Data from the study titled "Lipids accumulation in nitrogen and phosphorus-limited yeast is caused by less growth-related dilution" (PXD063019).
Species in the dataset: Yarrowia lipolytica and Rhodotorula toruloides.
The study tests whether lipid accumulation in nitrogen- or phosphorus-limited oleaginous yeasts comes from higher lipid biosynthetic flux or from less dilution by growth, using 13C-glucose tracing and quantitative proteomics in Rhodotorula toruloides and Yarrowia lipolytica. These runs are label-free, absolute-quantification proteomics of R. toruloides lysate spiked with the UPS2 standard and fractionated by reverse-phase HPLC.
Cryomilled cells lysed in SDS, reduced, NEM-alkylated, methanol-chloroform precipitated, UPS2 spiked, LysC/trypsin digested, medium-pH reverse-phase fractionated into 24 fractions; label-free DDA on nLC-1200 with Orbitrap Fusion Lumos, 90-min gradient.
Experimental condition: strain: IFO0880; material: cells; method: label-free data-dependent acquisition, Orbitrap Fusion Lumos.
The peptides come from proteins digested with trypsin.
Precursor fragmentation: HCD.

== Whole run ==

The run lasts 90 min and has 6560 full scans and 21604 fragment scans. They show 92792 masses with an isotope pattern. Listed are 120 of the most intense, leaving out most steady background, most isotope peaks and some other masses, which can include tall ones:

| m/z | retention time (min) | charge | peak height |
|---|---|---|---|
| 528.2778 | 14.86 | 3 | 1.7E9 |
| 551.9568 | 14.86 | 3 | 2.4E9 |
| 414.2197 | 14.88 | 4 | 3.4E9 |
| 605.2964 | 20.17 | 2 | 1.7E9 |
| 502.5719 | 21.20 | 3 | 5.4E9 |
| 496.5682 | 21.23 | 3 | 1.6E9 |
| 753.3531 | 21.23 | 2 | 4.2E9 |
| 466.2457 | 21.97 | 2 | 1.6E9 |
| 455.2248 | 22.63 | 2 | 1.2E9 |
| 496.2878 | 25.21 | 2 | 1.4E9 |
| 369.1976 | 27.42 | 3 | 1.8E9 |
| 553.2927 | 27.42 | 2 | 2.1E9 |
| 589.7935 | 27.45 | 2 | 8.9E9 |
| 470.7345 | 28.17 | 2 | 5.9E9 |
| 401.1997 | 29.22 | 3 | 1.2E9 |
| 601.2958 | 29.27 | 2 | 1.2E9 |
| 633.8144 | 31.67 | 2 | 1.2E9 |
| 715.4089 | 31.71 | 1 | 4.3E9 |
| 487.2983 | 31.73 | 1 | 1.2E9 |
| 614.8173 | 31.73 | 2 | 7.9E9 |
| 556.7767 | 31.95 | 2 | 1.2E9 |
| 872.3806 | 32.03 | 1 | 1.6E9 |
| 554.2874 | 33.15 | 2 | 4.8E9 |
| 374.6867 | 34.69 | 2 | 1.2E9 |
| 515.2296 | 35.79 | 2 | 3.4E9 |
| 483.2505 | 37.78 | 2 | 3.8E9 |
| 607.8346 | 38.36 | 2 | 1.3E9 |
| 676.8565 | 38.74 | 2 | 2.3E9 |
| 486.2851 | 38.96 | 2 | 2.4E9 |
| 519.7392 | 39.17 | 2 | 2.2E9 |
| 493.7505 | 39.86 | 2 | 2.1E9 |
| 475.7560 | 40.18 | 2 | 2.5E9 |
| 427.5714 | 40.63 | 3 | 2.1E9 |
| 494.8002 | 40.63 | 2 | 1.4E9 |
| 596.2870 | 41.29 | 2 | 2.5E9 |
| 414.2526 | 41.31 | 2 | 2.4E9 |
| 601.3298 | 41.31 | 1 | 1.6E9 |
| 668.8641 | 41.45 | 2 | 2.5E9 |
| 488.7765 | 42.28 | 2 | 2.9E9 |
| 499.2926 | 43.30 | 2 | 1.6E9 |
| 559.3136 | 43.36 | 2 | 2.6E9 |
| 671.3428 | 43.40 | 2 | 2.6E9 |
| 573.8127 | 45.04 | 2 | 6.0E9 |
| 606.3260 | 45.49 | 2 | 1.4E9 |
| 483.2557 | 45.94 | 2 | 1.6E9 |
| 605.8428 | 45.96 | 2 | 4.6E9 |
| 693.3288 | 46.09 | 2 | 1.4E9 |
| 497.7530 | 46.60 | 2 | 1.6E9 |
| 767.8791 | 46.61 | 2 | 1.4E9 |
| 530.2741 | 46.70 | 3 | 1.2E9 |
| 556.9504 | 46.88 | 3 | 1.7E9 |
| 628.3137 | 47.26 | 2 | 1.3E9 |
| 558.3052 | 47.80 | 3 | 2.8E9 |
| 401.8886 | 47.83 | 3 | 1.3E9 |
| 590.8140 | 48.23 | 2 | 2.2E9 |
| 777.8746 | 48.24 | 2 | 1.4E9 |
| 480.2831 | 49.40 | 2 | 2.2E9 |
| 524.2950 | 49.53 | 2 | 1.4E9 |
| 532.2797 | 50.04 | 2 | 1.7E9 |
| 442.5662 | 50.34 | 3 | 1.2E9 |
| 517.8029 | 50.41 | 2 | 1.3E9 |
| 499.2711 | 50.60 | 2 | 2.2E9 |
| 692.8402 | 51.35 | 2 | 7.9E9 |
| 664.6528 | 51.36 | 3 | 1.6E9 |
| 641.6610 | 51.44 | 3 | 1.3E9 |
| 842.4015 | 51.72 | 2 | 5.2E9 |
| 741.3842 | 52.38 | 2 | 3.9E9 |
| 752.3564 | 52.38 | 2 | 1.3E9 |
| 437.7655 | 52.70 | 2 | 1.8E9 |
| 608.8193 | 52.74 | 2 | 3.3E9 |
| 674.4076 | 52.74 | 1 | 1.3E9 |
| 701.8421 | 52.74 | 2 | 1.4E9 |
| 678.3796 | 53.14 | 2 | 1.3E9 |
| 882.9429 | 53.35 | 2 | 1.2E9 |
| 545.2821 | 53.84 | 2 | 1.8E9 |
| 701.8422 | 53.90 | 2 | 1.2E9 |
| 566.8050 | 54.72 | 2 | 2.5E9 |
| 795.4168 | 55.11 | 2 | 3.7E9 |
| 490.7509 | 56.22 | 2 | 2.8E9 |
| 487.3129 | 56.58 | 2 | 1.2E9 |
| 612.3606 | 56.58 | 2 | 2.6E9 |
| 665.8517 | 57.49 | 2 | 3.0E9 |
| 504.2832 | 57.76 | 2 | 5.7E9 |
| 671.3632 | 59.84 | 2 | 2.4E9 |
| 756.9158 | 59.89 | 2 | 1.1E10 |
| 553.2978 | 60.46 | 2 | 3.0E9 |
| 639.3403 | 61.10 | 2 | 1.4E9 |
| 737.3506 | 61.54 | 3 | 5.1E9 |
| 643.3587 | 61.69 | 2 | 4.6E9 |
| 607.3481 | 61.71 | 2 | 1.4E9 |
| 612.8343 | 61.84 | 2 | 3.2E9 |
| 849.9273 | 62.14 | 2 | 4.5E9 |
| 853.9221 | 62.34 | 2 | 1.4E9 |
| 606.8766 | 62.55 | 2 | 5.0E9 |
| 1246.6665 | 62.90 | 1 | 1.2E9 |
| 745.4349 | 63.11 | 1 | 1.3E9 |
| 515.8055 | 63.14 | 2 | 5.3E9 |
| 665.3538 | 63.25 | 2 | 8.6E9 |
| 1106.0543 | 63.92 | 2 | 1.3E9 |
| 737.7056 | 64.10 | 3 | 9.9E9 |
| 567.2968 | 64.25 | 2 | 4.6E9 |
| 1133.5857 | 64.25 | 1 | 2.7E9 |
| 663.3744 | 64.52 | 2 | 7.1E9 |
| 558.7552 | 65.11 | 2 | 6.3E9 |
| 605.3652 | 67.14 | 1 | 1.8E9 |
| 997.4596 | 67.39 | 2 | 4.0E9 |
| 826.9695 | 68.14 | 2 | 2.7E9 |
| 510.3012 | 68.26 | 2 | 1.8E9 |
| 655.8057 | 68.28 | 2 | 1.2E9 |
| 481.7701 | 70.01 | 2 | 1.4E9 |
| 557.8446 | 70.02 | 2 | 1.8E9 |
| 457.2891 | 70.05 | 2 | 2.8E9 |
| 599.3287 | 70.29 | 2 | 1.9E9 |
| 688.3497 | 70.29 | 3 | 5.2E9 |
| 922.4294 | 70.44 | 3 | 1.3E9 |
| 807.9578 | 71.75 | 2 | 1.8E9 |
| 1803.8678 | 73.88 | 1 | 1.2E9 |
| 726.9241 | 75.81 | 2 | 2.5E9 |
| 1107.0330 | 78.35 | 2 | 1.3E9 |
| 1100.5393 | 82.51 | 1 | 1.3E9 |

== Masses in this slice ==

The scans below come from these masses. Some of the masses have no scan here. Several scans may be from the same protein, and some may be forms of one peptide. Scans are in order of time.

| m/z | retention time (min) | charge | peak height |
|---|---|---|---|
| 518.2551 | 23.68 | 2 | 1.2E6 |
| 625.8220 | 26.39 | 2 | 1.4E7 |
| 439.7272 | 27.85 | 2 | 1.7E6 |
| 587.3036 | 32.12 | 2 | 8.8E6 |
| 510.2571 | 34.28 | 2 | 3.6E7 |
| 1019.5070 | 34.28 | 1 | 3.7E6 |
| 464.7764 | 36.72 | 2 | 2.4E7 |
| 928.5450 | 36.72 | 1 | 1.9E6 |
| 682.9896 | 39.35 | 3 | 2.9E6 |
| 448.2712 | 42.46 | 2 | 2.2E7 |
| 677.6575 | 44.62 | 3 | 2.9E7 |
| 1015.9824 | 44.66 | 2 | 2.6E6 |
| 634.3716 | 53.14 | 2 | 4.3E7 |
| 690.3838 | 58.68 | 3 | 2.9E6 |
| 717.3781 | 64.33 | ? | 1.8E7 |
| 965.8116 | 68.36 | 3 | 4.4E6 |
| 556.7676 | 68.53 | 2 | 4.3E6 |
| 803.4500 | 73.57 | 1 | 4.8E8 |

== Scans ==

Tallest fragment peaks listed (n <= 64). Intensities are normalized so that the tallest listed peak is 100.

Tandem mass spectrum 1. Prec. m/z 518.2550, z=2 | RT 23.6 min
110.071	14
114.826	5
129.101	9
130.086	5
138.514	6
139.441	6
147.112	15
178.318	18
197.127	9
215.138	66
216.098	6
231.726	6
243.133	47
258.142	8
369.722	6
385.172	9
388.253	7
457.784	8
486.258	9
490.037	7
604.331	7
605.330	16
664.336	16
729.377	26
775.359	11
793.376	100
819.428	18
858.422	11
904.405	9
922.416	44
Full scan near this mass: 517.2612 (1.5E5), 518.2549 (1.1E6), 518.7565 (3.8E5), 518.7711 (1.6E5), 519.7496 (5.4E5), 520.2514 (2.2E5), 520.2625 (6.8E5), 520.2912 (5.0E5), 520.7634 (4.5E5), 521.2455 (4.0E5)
Putative peptide: LEEEM[+15.9949]LQK
Match confidence: confident, 99%
Explained peaks: y6 = 793.376, a2 = 215.138, b2 = 243.133, y7 = 922.416, y6-CH4SO = 729.377, y5 = 664.336, y1 = 147.112, y6-H2O = 775.359, y7-CH4SO = 858.422, y1-H2O = 129.101, precursor-CH4SO(2+) = 486.258, y7-H2O = 904.405, y2-NH3 = 258.142, y3 = 388.253, y1-NH3 = 130.086

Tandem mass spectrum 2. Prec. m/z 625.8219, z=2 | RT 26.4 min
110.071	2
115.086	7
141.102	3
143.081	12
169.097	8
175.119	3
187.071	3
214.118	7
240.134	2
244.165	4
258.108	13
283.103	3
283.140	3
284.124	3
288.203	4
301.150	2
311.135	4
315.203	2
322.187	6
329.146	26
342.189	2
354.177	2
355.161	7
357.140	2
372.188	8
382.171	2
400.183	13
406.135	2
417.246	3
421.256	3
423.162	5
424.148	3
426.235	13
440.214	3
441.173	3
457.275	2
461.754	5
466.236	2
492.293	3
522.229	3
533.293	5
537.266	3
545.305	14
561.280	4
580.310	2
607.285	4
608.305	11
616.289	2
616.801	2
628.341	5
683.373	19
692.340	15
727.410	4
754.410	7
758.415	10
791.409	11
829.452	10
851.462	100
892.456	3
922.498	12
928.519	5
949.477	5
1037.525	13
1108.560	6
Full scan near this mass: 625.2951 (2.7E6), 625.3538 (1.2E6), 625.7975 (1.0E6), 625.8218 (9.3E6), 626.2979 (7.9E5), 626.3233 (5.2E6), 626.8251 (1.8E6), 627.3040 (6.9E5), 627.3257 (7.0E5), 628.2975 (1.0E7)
Putative peptide: AAADAPAPEAAAPK
Match confidence: confident, 99%
Explained peaks: y9 = 851.462, b4 = 329.146, y7 = 683.373, y9(2+) = 426.235, int AAD = 258.108, b5 = 400.183, y11 = 1037.525, y10 = 922.498, b2 = 143.081, a5 = 372.188, int AP = 169.097, y8 = 754.410, b3 = 214.118, a2 = 115.086, int ADAP = 355.161, y12 = 1108.560, y10(2+) = 461.754, y2 = 244.165, b4-H2O = 311.135, int AD = 187.071, int DAP = 284.124, int PAPEAA = 537.266, int PEAAA = 440.214, int AP-CO = 141.102, int APA = 240.134, b5-H2O = 382.171, y3 = 315.203, y7(2+) = 342.189, a4 = 301.150, y5 = 457.275

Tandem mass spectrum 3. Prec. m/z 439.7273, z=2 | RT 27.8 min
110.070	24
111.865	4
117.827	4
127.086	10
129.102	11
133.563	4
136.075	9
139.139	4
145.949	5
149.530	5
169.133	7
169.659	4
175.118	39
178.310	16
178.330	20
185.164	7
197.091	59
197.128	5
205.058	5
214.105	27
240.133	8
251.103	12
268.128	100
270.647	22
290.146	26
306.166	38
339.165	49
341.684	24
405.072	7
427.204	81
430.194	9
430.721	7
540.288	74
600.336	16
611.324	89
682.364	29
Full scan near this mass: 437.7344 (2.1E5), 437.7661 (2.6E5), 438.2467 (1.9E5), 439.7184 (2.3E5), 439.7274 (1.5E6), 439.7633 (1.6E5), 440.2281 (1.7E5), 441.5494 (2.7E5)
Putative peptide: VN[-17.0265]AALHDR
Match confidence: likely, 75%
Explained peaks: b3 = 268.128, y5 = 611.324, y3 = 427.204, y4 = 540.288, b2 = 197.091, b4 = 339.165, y1 = 175.118, y5(2+) = 306.166, y6 = 682.364, y2 = 290.146, y6(2+) = 341.684, imm H = 110.070, y4(2+) = 270.647, b3-NH3 = 251.103, a3 = 240.133, precursor-H2O(2+) = 430.721

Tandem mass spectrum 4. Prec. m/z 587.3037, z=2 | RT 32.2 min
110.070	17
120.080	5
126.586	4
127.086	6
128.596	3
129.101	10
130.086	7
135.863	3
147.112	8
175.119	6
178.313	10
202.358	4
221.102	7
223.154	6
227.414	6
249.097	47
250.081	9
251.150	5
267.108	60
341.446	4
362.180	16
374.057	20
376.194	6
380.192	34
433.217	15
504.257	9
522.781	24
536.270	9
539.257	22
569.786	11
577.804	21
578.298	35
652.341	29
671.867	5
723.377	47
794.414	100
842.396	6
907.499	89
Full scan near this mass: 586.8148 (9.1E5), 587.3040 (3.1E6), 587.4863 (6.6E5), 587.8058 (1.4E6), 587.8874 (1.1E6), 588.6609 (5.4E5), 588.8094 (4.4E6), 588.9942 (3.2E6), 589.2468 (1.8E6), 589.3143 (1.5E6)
Putative peptide: EHLAALYSNR
Match confidence: confident, 99%
Explained peaks: y7 = 794.414, y8 = 907.499, b2 = 267.108, y6 = 723.377, b2-H2O = 249.097, precursor-H2O(2+) = 578.298, b3 = 380.192, y5 = 652.341, y9(2+) = 522.781, y4 = 539.257, imm H = 110.070, b3-H2O = 362.180, b4-H2O = 433.217, b5-H2O = 504.257, y1 = 175.119, int HL-CO = 223.154, y3 = 376.194, int HL = 251.150

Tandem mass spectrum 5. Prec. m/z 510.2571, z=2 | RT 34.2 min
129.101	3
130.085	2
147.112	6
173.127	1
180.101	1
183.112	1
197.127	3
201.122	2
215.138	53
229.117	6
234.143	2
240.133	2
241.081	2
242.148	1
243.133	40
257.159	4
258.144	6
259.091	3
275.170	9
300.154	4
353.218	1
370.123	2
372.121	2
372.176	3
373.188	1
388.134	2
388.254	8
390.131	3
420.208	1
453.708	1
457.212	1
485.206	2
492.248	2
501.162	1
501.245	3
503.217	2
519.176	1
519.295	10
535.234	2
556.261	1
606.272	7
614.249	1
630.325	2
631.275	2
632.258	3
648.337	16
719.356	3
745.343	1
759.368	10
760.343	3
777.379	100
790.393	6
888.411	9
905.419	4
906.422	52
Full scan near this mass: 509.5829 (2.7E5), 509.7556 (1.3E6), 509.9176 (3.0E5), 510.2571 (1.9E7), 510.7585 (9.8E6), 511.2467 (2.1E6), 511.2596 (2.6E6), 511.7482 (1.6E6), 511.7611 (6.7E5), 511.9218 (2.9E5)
Relative to scan 1, the neutral mass is about 16.00 Da lighter. Shared peaks include that scan's b2, y1 and y3. Shifted by that mass: scan 1's y5 to 648.337, y6 to 777.379, y7 to 906.422.
Putative peptide: LEEEMLQK
Match confidence: confident, 99%
Explained peaks: y6 = 777.379, a2 = 215.138, y7 = 906.422, b2 = 243.133, y5 = 648.337, y6-H2O = 759.368, y4 = 519.295, y7-H2O = 888.411, y2 = 275.170, y3 = 388.254, y1 = 147.112, y2-NH3 = 258.144, y2-H2O = 257.159, y1-H2O = 129.101, int EE = 259.091, int EEM = 390.131, b5 = 632.258, b3 = 372.176, int EEM-H2O = 372.121, y1-NH3 = 130.085, int EEE-H2O = 370.123, int EE-H2O = 241.081, y5-H2O = 630.325, int EEML = 503.217, int EEE = 388.134, int LQ = 242.148, b5-H2O = 614.249, int MLQ = 373.188, int EEEM = 519.176, b6 = 745.343
Probable co-eluting peptide: LDALADADSK/2 at m/z 509.76, with b2 = 229.117, y2 = 234.143, b3 = 300.154, y4 = 420.208, y5 = 535.234, y6 = 606.272, y7 = 719.356, y8 = 790.393, y9 = 905.419

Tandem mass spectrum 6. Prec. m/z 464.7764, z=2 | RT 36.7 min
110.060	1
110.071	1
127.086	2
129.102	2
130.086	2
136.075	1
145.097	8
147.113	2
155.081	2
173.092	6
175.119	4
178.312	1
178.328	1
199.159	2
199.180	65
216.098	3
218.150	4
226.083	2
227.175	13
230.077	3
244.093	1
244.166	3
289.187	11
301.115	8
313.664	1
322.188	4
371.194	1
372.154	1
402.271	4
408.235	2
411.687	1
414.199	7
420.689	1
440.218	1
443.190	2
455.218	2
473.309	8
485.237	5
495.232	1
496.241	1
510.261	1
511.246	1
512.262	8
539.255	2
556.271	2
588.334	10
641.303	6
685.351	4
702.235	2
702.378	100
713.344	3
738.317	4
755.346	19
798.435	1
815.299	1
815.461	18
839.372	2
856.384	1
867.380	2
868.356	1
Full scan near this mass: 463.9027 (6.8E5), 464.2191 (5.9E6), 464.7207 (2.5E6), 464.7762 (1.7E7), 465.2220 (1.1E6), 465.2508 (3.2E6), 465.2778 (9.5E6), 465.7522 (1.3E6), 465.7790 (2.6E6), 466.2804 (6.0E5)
Putative peptide: LINDAIAAK
Match confidence: confident, 99%
Explained peaks: y7 = 702.378, a2 = 199.180, y8 = 815.461, b2 = 227.175, y3 = 289.187, y6 = 588.334, y5 = 473.309, int NDA = 301.115, int INDA = 414.199, y7-NH3 = 685.351, y2 = 218.150, y4 = 402.271, int ND = 230.077, y1 = 147.113, y1-H2O = 129.102, y8(2+) = 408.235, y1-NH3 = 130.086, y8-NH3 = 798.435, int DAIA = 371.194

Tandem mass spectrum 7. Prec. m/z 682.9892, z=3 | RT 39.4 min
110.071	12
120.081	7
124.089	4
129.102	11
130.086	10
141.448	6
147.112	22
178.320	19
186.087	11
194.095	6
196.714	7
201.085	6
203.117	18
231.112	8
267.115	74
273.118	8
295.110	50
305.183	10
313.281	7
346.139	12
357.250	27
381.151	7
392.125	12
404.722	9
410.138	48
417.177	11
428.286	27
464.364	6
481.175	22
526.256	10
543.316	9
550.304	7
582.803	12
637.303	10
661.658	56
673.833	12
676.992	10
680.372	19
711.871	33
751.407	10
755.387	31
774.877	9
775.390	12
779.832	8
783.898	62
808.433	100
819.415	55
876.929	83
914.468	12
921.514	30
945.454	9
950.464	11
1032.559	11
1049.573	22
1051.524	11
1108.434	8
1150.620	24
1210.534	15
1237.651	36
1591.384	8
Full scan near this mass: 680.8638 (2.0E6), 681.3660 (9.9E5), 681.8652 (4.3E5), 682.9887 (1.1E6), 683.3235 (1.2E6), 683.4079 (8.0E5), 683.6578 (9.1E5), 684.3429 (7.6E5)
Putative peptide: M[+15.9949]FDAGSGQSTQIGAHDAPIK
Match confidence: confident, 99%
Explained peaks: y8 = 808.433, y18(2+) = 876.929, a2 = 267.115, y16(2+) = 783.898, precursor-CH4SO(3+) = 661.658, y17(2+) = 819.415, b2 = 295.110, b3 = 410.138, y12 = 1237.651, y14(2+) = 711.871, y15(2+) = 755.387, y9 = 921.514, y3 = 357.250, y4 = 428.286, y11 = 1150.620, b4 = 481.175, y1 = 147.112, y10 = 1049.573, y6 = 680.372, b3-CH4SO = 346.139, y16-NH3(2+) = 775.390, b3-H2O = 392.125, imm H = 110.071, y1-H2O = 129.102, b4-CH4SO = 417.177, int GQ = 186.087, y19(2+) = 950.464, y1-NH3 = 130.086, y7 = 751.407, precursor-H2O(3+) = 676.992, y5 = 543.316, y8(2+) = 404.722, b2-CH4SO = 231.112, int SGQ = 273.118, b11-H2O = 1108.434, imm F = 120.081, int GAHD = 381.151

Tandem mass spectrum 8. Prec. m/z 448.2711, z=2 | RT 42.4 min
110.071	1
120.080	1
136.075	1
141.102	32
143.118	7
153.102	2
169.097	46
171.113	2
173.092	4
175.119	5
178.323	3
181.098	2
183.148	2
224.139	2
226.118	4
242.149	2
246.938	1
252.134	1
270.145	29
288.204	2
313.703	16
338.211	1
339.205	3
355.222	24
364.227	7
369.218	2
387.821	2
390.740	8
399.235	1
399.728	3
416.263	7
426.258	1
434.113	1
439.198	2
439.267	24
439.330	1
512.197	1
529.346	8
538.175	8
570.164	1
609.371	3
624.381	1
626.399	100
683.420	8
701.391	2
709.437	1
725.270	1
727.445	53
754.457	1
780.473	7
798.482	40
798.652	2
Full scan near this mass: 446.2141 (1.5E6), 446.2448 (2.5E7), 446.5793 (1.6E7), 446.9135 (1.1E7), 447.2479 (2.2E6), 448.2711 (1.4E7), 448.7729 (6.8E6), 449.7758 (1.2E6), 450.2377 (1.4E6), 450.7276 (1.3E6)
Putative peptide: PATPLQLR
Match confidence: confident, 99%
Explained peaks: y5 = 626.399, y6 = 727.445, b2 = 169.097, y7 = 798.482, a2 = 141.102, b3 = 270.145, precursor-H2O(2+) = 439.267, y6-H2O(2+) = 355.222, y5(2+) = 313.703, y4 = 529.346, y7-H2O(2+) = 390.740, y6(2+) = 364.227, y3 = 416.263, y7-H2O = 780.473, y1 = 175.119, int AT = 173.092, int PLQ = 339.205, y5-NH3 = 609.371, y2 = 288.204, a3 = 242.149, b3-H2O = 252.134, y3-NH3 = 399.235, y6-H2O = 709.437

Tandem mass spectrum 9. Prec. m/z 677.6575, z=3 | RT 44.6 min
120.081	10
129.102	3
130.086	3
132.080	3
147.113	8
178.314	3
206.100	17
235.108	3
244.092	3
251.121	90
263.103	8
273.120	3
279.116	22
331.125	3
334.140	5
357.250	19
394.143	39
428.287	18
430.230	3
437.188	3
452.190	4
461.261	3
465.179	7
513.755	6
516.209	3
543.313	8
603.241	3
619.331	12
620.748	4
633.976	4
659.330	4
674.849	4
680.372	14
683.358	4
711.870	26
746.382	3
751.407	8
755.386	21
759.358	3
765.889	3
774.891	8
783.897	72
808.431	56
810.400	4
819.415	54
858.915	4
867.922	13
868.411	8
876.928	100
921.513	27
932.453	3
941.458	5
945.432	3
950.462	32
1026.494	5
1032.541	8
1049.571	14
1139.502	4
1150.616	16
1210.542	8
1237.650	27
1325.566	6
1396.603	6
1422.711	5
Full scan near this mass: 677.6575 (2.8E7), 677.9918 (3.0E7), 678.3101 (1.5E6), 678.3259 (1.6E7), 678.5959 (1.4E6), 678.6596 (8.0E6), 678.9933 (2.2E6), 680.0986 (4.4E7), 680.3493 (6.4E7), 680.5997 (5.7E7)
Against scan 7, the neutral mass is about 16.00 Da lighter. Recurring here: that scan's y11, y12, y14(2+), y15(2+), y16(2+), y17(2+), y18(2+) and y19(2+). Shifted by that mass: that scan's b2 to 279.116, b3 to 394.143, b4 to 465.179.
Putative peptide: MFDAGSGQSTQIGAHDAPIK
Match confidence: confident, 99%
Explained peaks: y18(2+) = 876.928, a2 = 251.121, y16(2+) = 783.897, y8 = 808.431, y17(2+) = 819.415, b3 = 394.143, y19(2+) = 950.462, y9 = 921.513, y12 = 1237.650, y14(2+) = 711.870, b2 = 279.116, y15(2+) = 755.386, y3 = 357.250, y4 = 428.287, y11 = 1150.616, y6 = 680.372, y10 = 1049.571, y18-H2O(2+) = 867.922, y12(2+) = 619.331, imm F = 120.081, int FD = 263.103, y5 = 543.313, y10-NH3 = 1032.541, y7 = 751.407, y16-H2O(2+) = 774.891, y18-NH3(2+) = 868.411, y1 = 147.113, b4 = 465.179, int FDA = 334.140, y19-H2O(2+) = 941.458, y13-NH3(2+) = 674.849, y13(2+) = 683.358, y19(3+) = 633.976, int DAGS = 331.125, y15-H2O(2+) = 746.382, y1-H2O = 129.102, int SGQ = 273.120, int STQI = 430.230, y9(2+) = 461.261, a4 = 437.188, y1-NH3 = 130.086, int FD-CO = 235.108, int DAG = 244.092

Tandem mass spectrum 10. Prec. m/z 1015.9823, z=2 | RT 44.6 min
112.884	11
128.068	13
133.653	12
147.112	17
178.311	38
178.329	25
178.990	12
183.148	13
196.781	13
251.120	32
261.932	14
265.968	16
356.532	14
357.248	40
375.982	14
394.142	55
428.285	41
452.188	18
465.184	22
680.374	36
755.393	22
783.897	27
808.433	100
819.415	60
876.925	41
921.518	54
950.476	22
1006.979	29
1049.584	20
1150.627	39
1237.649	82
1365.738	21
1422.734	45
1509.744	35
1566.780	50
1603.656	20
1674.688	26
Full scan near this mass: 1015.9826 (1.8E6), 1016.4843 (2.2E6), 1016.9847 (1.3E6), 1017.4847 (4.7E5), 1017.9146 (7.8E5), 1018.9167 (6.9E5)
The same neutral mass as scan 9, at another charge and at about the same time. Shared peaks include that scan's y10, y11, y12, y15(2+), y16(2+), y17(2+), y18(2+) and y19(2+).
Putative peptide: MFDAGSGQSTQIGAHDAPIK
Match confidence: confident, 99%
Explained peaks: y8 = 808.433, y12 = 1237.649, y17(2+) = 819.415, b3 = 394.142, y9 = 921.518, y16 = 1566.780, y14 = 1422.734, y18(2+) = 876.925, y4 = 428.285, y3 = 357.248, y11 = 1150.627, y6 = 680.374, y15 = 1509.744, a2 = 251.120, precursor-H2O(2+) = 1006.979, y16(2+) = 783.897, b17 = 1674.688, y19(2+) = 950.476, y15(2+) = 755.393, b4 = 465.184, y13 = 1365.738, b16 = 1603.656, y10 = 1049.584, y1 = 147.112

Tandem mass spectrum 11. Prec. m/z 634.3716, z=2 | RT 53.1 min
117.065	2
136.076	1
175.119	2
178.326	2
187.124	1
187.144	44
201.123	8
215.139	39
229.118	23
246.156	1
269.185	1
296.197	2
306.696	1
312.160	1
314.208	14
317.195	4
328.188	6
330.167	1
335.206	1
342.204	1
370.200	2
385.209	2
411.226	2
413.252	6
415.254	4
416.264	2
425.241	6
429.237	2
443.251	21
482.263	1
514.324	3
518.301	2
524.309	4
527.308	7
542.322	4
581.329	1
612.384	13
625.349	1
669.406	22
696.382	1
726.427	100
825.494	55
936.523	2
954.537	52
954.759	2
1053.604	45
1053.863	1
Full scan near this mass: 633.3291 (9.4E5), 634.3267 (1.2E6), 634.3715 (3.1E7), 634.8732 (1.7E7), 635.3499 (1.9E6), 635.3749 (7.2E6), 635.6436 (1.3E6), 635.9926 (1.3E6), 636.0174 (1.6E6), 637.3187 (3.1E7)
Putative peptide: TIVEVGGPVVAAR
Match confidence: confident, 99%
Explained peaks: y8 = 726.427, y9 = 825.494, y10 = 954.537, y11 = 1053.604, a2 = 187.144, b2 = 215.139, int VE = 229.118, y7 = 669.406, b4 = 443.251, b3 = 314.208, y6 = 612.384, int VE-CO = 201.123, y11(2+) = 527.308, y9(2+) = 413.252, b4-H2O = 425.241, int VEV = 328.188, b5 = 542.322, a4 = 415.254, y3 = 317.195, b5-H2O = 524.309, a5 = 514.324, y4 = 416.264, y10-H2O = 936.523, y1 = 175.119, y11-H2O(2+) = 518.301, b3-H2O = 296.197, int VEVG = 385.209, b6-H2O = 581.329, y7(2+) = 335.206, int IVE = 342.204, y6(2+) = 306.696, y2 = 246.156

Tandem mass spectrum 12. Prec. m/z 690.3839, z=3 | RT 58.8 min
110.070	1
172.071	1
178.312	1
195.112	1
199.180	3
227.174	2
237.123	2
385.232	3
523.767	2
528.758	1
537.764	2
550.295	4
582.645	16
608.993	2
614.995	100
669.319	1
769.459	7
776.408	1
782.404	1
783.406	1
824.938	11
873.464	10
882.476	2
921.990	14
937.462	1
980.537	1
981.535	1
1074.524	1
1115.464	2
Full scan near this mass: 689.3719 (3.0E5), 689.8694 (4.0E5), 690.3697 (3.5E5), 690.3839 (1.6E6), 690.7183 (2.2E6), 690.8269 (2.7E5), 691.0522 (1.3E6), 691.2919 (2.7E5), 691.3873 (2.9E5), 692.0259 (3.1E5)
Putative peptide: LLPPPSSSLSPSHPSLPVTR
Match confidence: probable, 90%
Explained peaks: y18(3+) = 614.995, y17(3+) = 582.645, y18(2+) = 921.990, y16(2+) = 824.938, y17(2+) = 873.464, y7 = 769.459, y7(2+) = 385.232, a2 = 199.180, b2 = 227.174, imm H = 110.070, y15(2+) = 776.408

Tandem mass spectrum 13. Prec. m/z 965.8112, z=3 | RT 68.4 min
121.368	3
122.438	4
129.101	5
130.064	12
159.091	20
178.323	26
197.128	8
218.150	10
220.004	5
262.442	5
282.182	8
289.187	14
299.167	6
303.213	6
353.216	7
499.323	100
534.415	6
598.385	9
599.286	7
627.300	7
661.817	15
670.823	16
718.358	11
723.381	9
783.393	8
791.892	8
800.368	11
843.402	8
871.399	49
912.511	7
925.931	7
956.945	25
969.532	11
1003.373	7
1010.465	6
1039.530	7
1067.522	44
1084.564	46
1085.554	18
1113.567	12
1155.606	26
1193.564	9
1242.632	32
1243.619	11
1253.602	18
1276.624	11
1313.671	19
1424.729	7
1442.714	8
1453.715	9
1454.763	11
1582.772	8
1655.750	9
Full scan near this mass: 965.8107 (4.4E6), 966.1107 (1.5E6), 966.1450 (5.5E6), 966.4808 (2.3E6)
Putative peptide: NRADAASNAPVWSLEASADGNAEVPLAAK
Match confidence: confident, 99%
Explained peaks: y5 = 499.323, b9 = 871.399, y11 = 1084.564, b11 = 1067.522, y13 = 1242.632, y12 = 1155.606, imm W = 159.091, y14 = 1313.671, b12 = 1253.602, b13(2+) = 670.823, b13-H2O(2+) = 661.817, y3 = 289.187, b14-H2O(2+) = 718.358, b8 = 800.368, y10 = 969.532, y2 = 218.150, b14 = 1453.715, y6 = 598.385, y15 = 1442.714, b15(2+) = 791.892, b15 = 1582.772, int PV = 197.128, a9 = 843.402, int PLA = 282.182, y9 = 912.511, int PLAA = 353.216, b12(2+) = 627.300, b6 = 599.286, y21-H2O(2+) = 1039.530, y1-H2O = 129.101

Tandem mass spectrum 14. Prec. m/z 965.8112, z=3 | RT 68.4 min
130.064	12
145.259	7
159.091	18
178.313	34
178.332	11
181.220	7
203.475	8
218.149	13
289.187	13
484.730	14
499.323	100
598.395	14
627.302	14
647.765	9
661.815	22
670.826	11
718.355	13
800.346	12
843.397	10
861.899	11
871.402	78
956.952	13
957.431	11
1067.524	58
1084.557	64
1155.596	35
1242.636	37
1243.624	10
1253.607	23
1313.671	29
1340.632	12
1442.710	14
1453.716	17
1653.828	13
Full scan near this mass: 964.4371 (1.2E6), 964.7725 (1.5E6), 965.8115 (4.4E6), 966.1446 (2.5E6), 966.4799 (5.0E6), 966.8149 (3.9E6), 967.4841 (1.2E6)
The same precursor as scan 13 and at about the same time. Shared peaks include that scan's y3, y5, y6, y11, y12, y13, y14 and y15.
Putative peptide: NRADAASNAPVWSLEASADGNAEVPLAAK
Match confidence: confident, 99%
Explained peaks: y5 = 499.323, b9 = 871.402, y11 = 1084.557, b11 = 1067.524, y13 = 1242.636, y12 = 1155.596, y14 = 1313.671, b12 = 1253.607, b13-H2O(2+) = 661.815, imm W = 159.091, b14 = 1453.716, y6 = 598.395, b12(2+) = 627.302, b10(2+) = 484.730, y15 = 1442.710, y3 = 289.187, y2 = 218.149, b14-H2O(2+) = 718.355, b13 = 1340.632, b13(2+) = 670.826

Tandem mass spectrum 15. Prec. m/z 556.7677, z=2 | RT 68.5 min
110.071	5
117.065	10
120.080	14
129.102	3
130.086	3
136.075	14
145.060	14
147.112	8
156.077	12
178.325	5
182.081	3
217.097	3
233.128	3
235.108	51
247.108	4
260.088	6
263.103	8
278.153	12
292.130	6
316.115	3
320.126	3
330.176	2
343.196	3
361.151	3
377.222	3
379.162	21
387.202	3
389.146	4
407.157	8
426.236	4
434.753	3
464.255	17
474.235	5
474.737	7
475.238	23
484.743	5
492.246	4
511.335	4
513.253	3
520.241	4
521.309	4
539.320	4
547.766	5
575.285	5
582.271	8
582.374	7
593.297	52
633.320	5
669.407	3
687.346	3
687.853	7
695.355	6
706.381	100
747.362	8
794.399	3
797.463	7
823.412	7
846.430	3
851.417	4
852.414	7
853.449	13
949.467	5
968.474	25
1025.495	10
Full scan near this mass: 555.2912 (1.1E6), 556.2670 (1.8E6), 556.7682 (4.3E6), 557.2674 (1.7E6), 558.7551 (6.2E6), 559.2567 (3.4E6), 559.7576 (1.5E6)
Putative peptide: SGDFIESVMK
Match confidence: confident, 99%
Explained peaks: y6 = 706.381, y5 = 593.297, int DF-CO = 235.108, y8 = 968.474, a4 = 379.162, y4 = 464.255, imm F = 120.080, b2 = 145.060, y7 = 853.449, y2 = 278.153, y9 = 1025.495, a2 = 117.065, int DF = 263.103, b4 = 407.157, y1 = 147.112, b3 = 260.088, precursor-H2O(2+) = 547.766, y8(2+) = 484.743, y5-H2O = 575.285, b4-H2O = 389.146, a5 = 492.246, b5 = 520.241, int GDF = 320.126, y3 = 377.222, y1-H2O = 129.102, y1-NH3 = 130.086, y9(2+) = 513.253

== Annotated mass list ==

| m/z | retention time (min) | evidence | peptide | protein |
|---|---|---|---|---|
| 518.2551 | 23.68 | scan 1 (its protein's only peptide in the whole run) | LEEEM[+15.9949]LQK | BY PROTMAP: gi|472587851|gb|EMS25347.1| aryl-alcohol dehydrogenase [Rhodosporidium toruloides NP11] gi|647401647|emb|CDR48029.1| RHTO0S15e05204g1_1 [Rhodosporidium toruloides] (A0A0K3CEC9) (rests on one peptide) |
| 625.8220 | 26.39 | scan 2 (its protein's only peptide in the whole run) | AAADAPAPEAAAPK | RHTO0S05e02256g1_1 (A0A061AY90) (rests on one peptide) |
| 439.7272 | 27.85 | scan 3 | VN[-17.0265]AALHDR (uncertain) | Valine--tRNA ligase, mitochondrial (A0A2T0A3L0), if the peptide is right |
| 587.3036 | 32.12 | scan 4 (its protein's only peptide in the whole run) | EHLAALYSNR | Tetratricopeptide repeat containing protein (A0A2T0AID9) (rests on one peptide) |
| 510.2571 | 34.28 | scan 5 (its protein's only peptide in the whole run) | LEEEMLQK | BY PROTMAP: gi|472587851|gb|EMS25347.1| aryl-alcohol dehydrogenase [Rhodosporidium toruloides NP11] gi|647401647|emb|CDR48029.1| RHTO0S15e05204g1_1 [Rhodosporidium toruloides] (A0A0K3CEC9) (rests on one peptide) |
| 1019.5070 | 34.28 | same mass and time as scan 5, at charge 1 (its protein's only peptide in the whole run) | LEEEMLQK | BY PROTMAP: gi|472587851|gb|EMS25347.1| aryl-alcohol dehydrogenase [Rhodosporidium toruloides NP11] gi|647401647|emb|CDR48029.1| RHTO0S15e05204g1_1 [Rhodosporidium toruloides] (A0A0K3CEC9) (rests on one peptide) |
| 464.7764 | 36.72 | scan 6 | LINDAIAAK | J domain-containing protein (A0A2T0A7I9) |
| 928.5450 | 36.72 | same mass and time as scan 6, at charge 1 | LINDAIAAK | J domain-containing protein (A0A2T0A7I9) |
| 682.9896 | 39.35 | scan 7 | M[+15.9949]FDAGSGQSTQIGAHDAPIK | BY PROTMAP: gi|472586977|gb|EMS24476.1| mRNA export factor [Rhodosporidium toruloides NP11] gi|647394839|emb|CDR36073.1| RHTO0S01e13652g1_1 [Rhodosporidium toruloides] (A0A0K3C9H8) |
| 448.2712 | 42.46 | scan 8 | PATPLQLR | J domain-containing protein (A0A2T0A7I9) |
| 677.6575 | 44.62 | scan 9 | MFDAGSGQSTQIGAHDAPIK | BY PROTMAP: gi|472586977|gb|EMS24476.1| mRNA export factor [Rhodosporidium toruloides NP11] gi|647394839|emb|CDR36073.1| RHTO0S01e13652g1_1 [Rhodosporidium toruloides] (A0A0K3C9H8) |
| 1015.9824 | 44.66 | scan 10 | MFDAGSGQSTQIGAHDAPIK | BY PROTMAP: gi|472586977|gb|EMS24476.1| mRNA export factor [Rhodosporidium toruloides NP11] gi|647394839|emb|CDR36073.1| RHTO0S01e13652g1_1 [Rhodosporidium toruloides] (A0A0K3C9H8) |
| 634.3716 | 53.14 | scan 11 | TIVEVGGPVVAAR | BY PROTMAP: gi|472586977|gb|EMS24476.1| mRNA export factor [Rhodosporidium toruloides NP11] gi|647394839|emb|CDR36073.1| RHTO0S01e13652g1_1 [Rhodosporidium toruloides] (A0A0K3C9H8) |
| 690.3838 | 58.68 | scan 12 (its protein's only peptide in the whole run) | LLPPPSSSLSPSHPSLPVTR | Proteophosphoglycan ppg4 (A0A0K3CGU3) (rests on one peptide) |
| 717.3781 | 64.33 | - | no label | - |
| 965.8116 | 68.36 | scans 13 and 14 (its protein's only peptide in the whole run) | NRADAASNAPVWSLEASADGNAEVPLAAK | FGENESH: predicted gene_1.120 protein (A0A0K3C3V7) (rests on one peptide) |
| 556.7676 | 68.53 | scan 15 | SGDFIESVMK | Valine--tRNA ligase, mitochondrial (A0A2T0A3L0) |
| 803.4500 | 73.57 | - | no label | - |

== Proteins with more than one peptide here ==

- Scans 6 and 8: 2 peptides of J domain-containing protein (AAT19DRAFT_15526, A0A2T0A7I9). These scans cover residues 2-9 and 635-643 of its 791 residues.
- Scans 7, 9, 10 and 11: 2 peptides of BY PROTMAP: gi|472586977|gb|EMS24476.1| mRNA export factor [Rhodosporidium toruloides NP11] gi|647394839|emb|CDR36073.1| RHTO0S01e13652g1_1 [Rhodosporidium toruloides] (FGENESH: predicted gene_2.307, A0A0K3C9H8). These scans cover residues 91-110 and 291-303 of its 350 residues.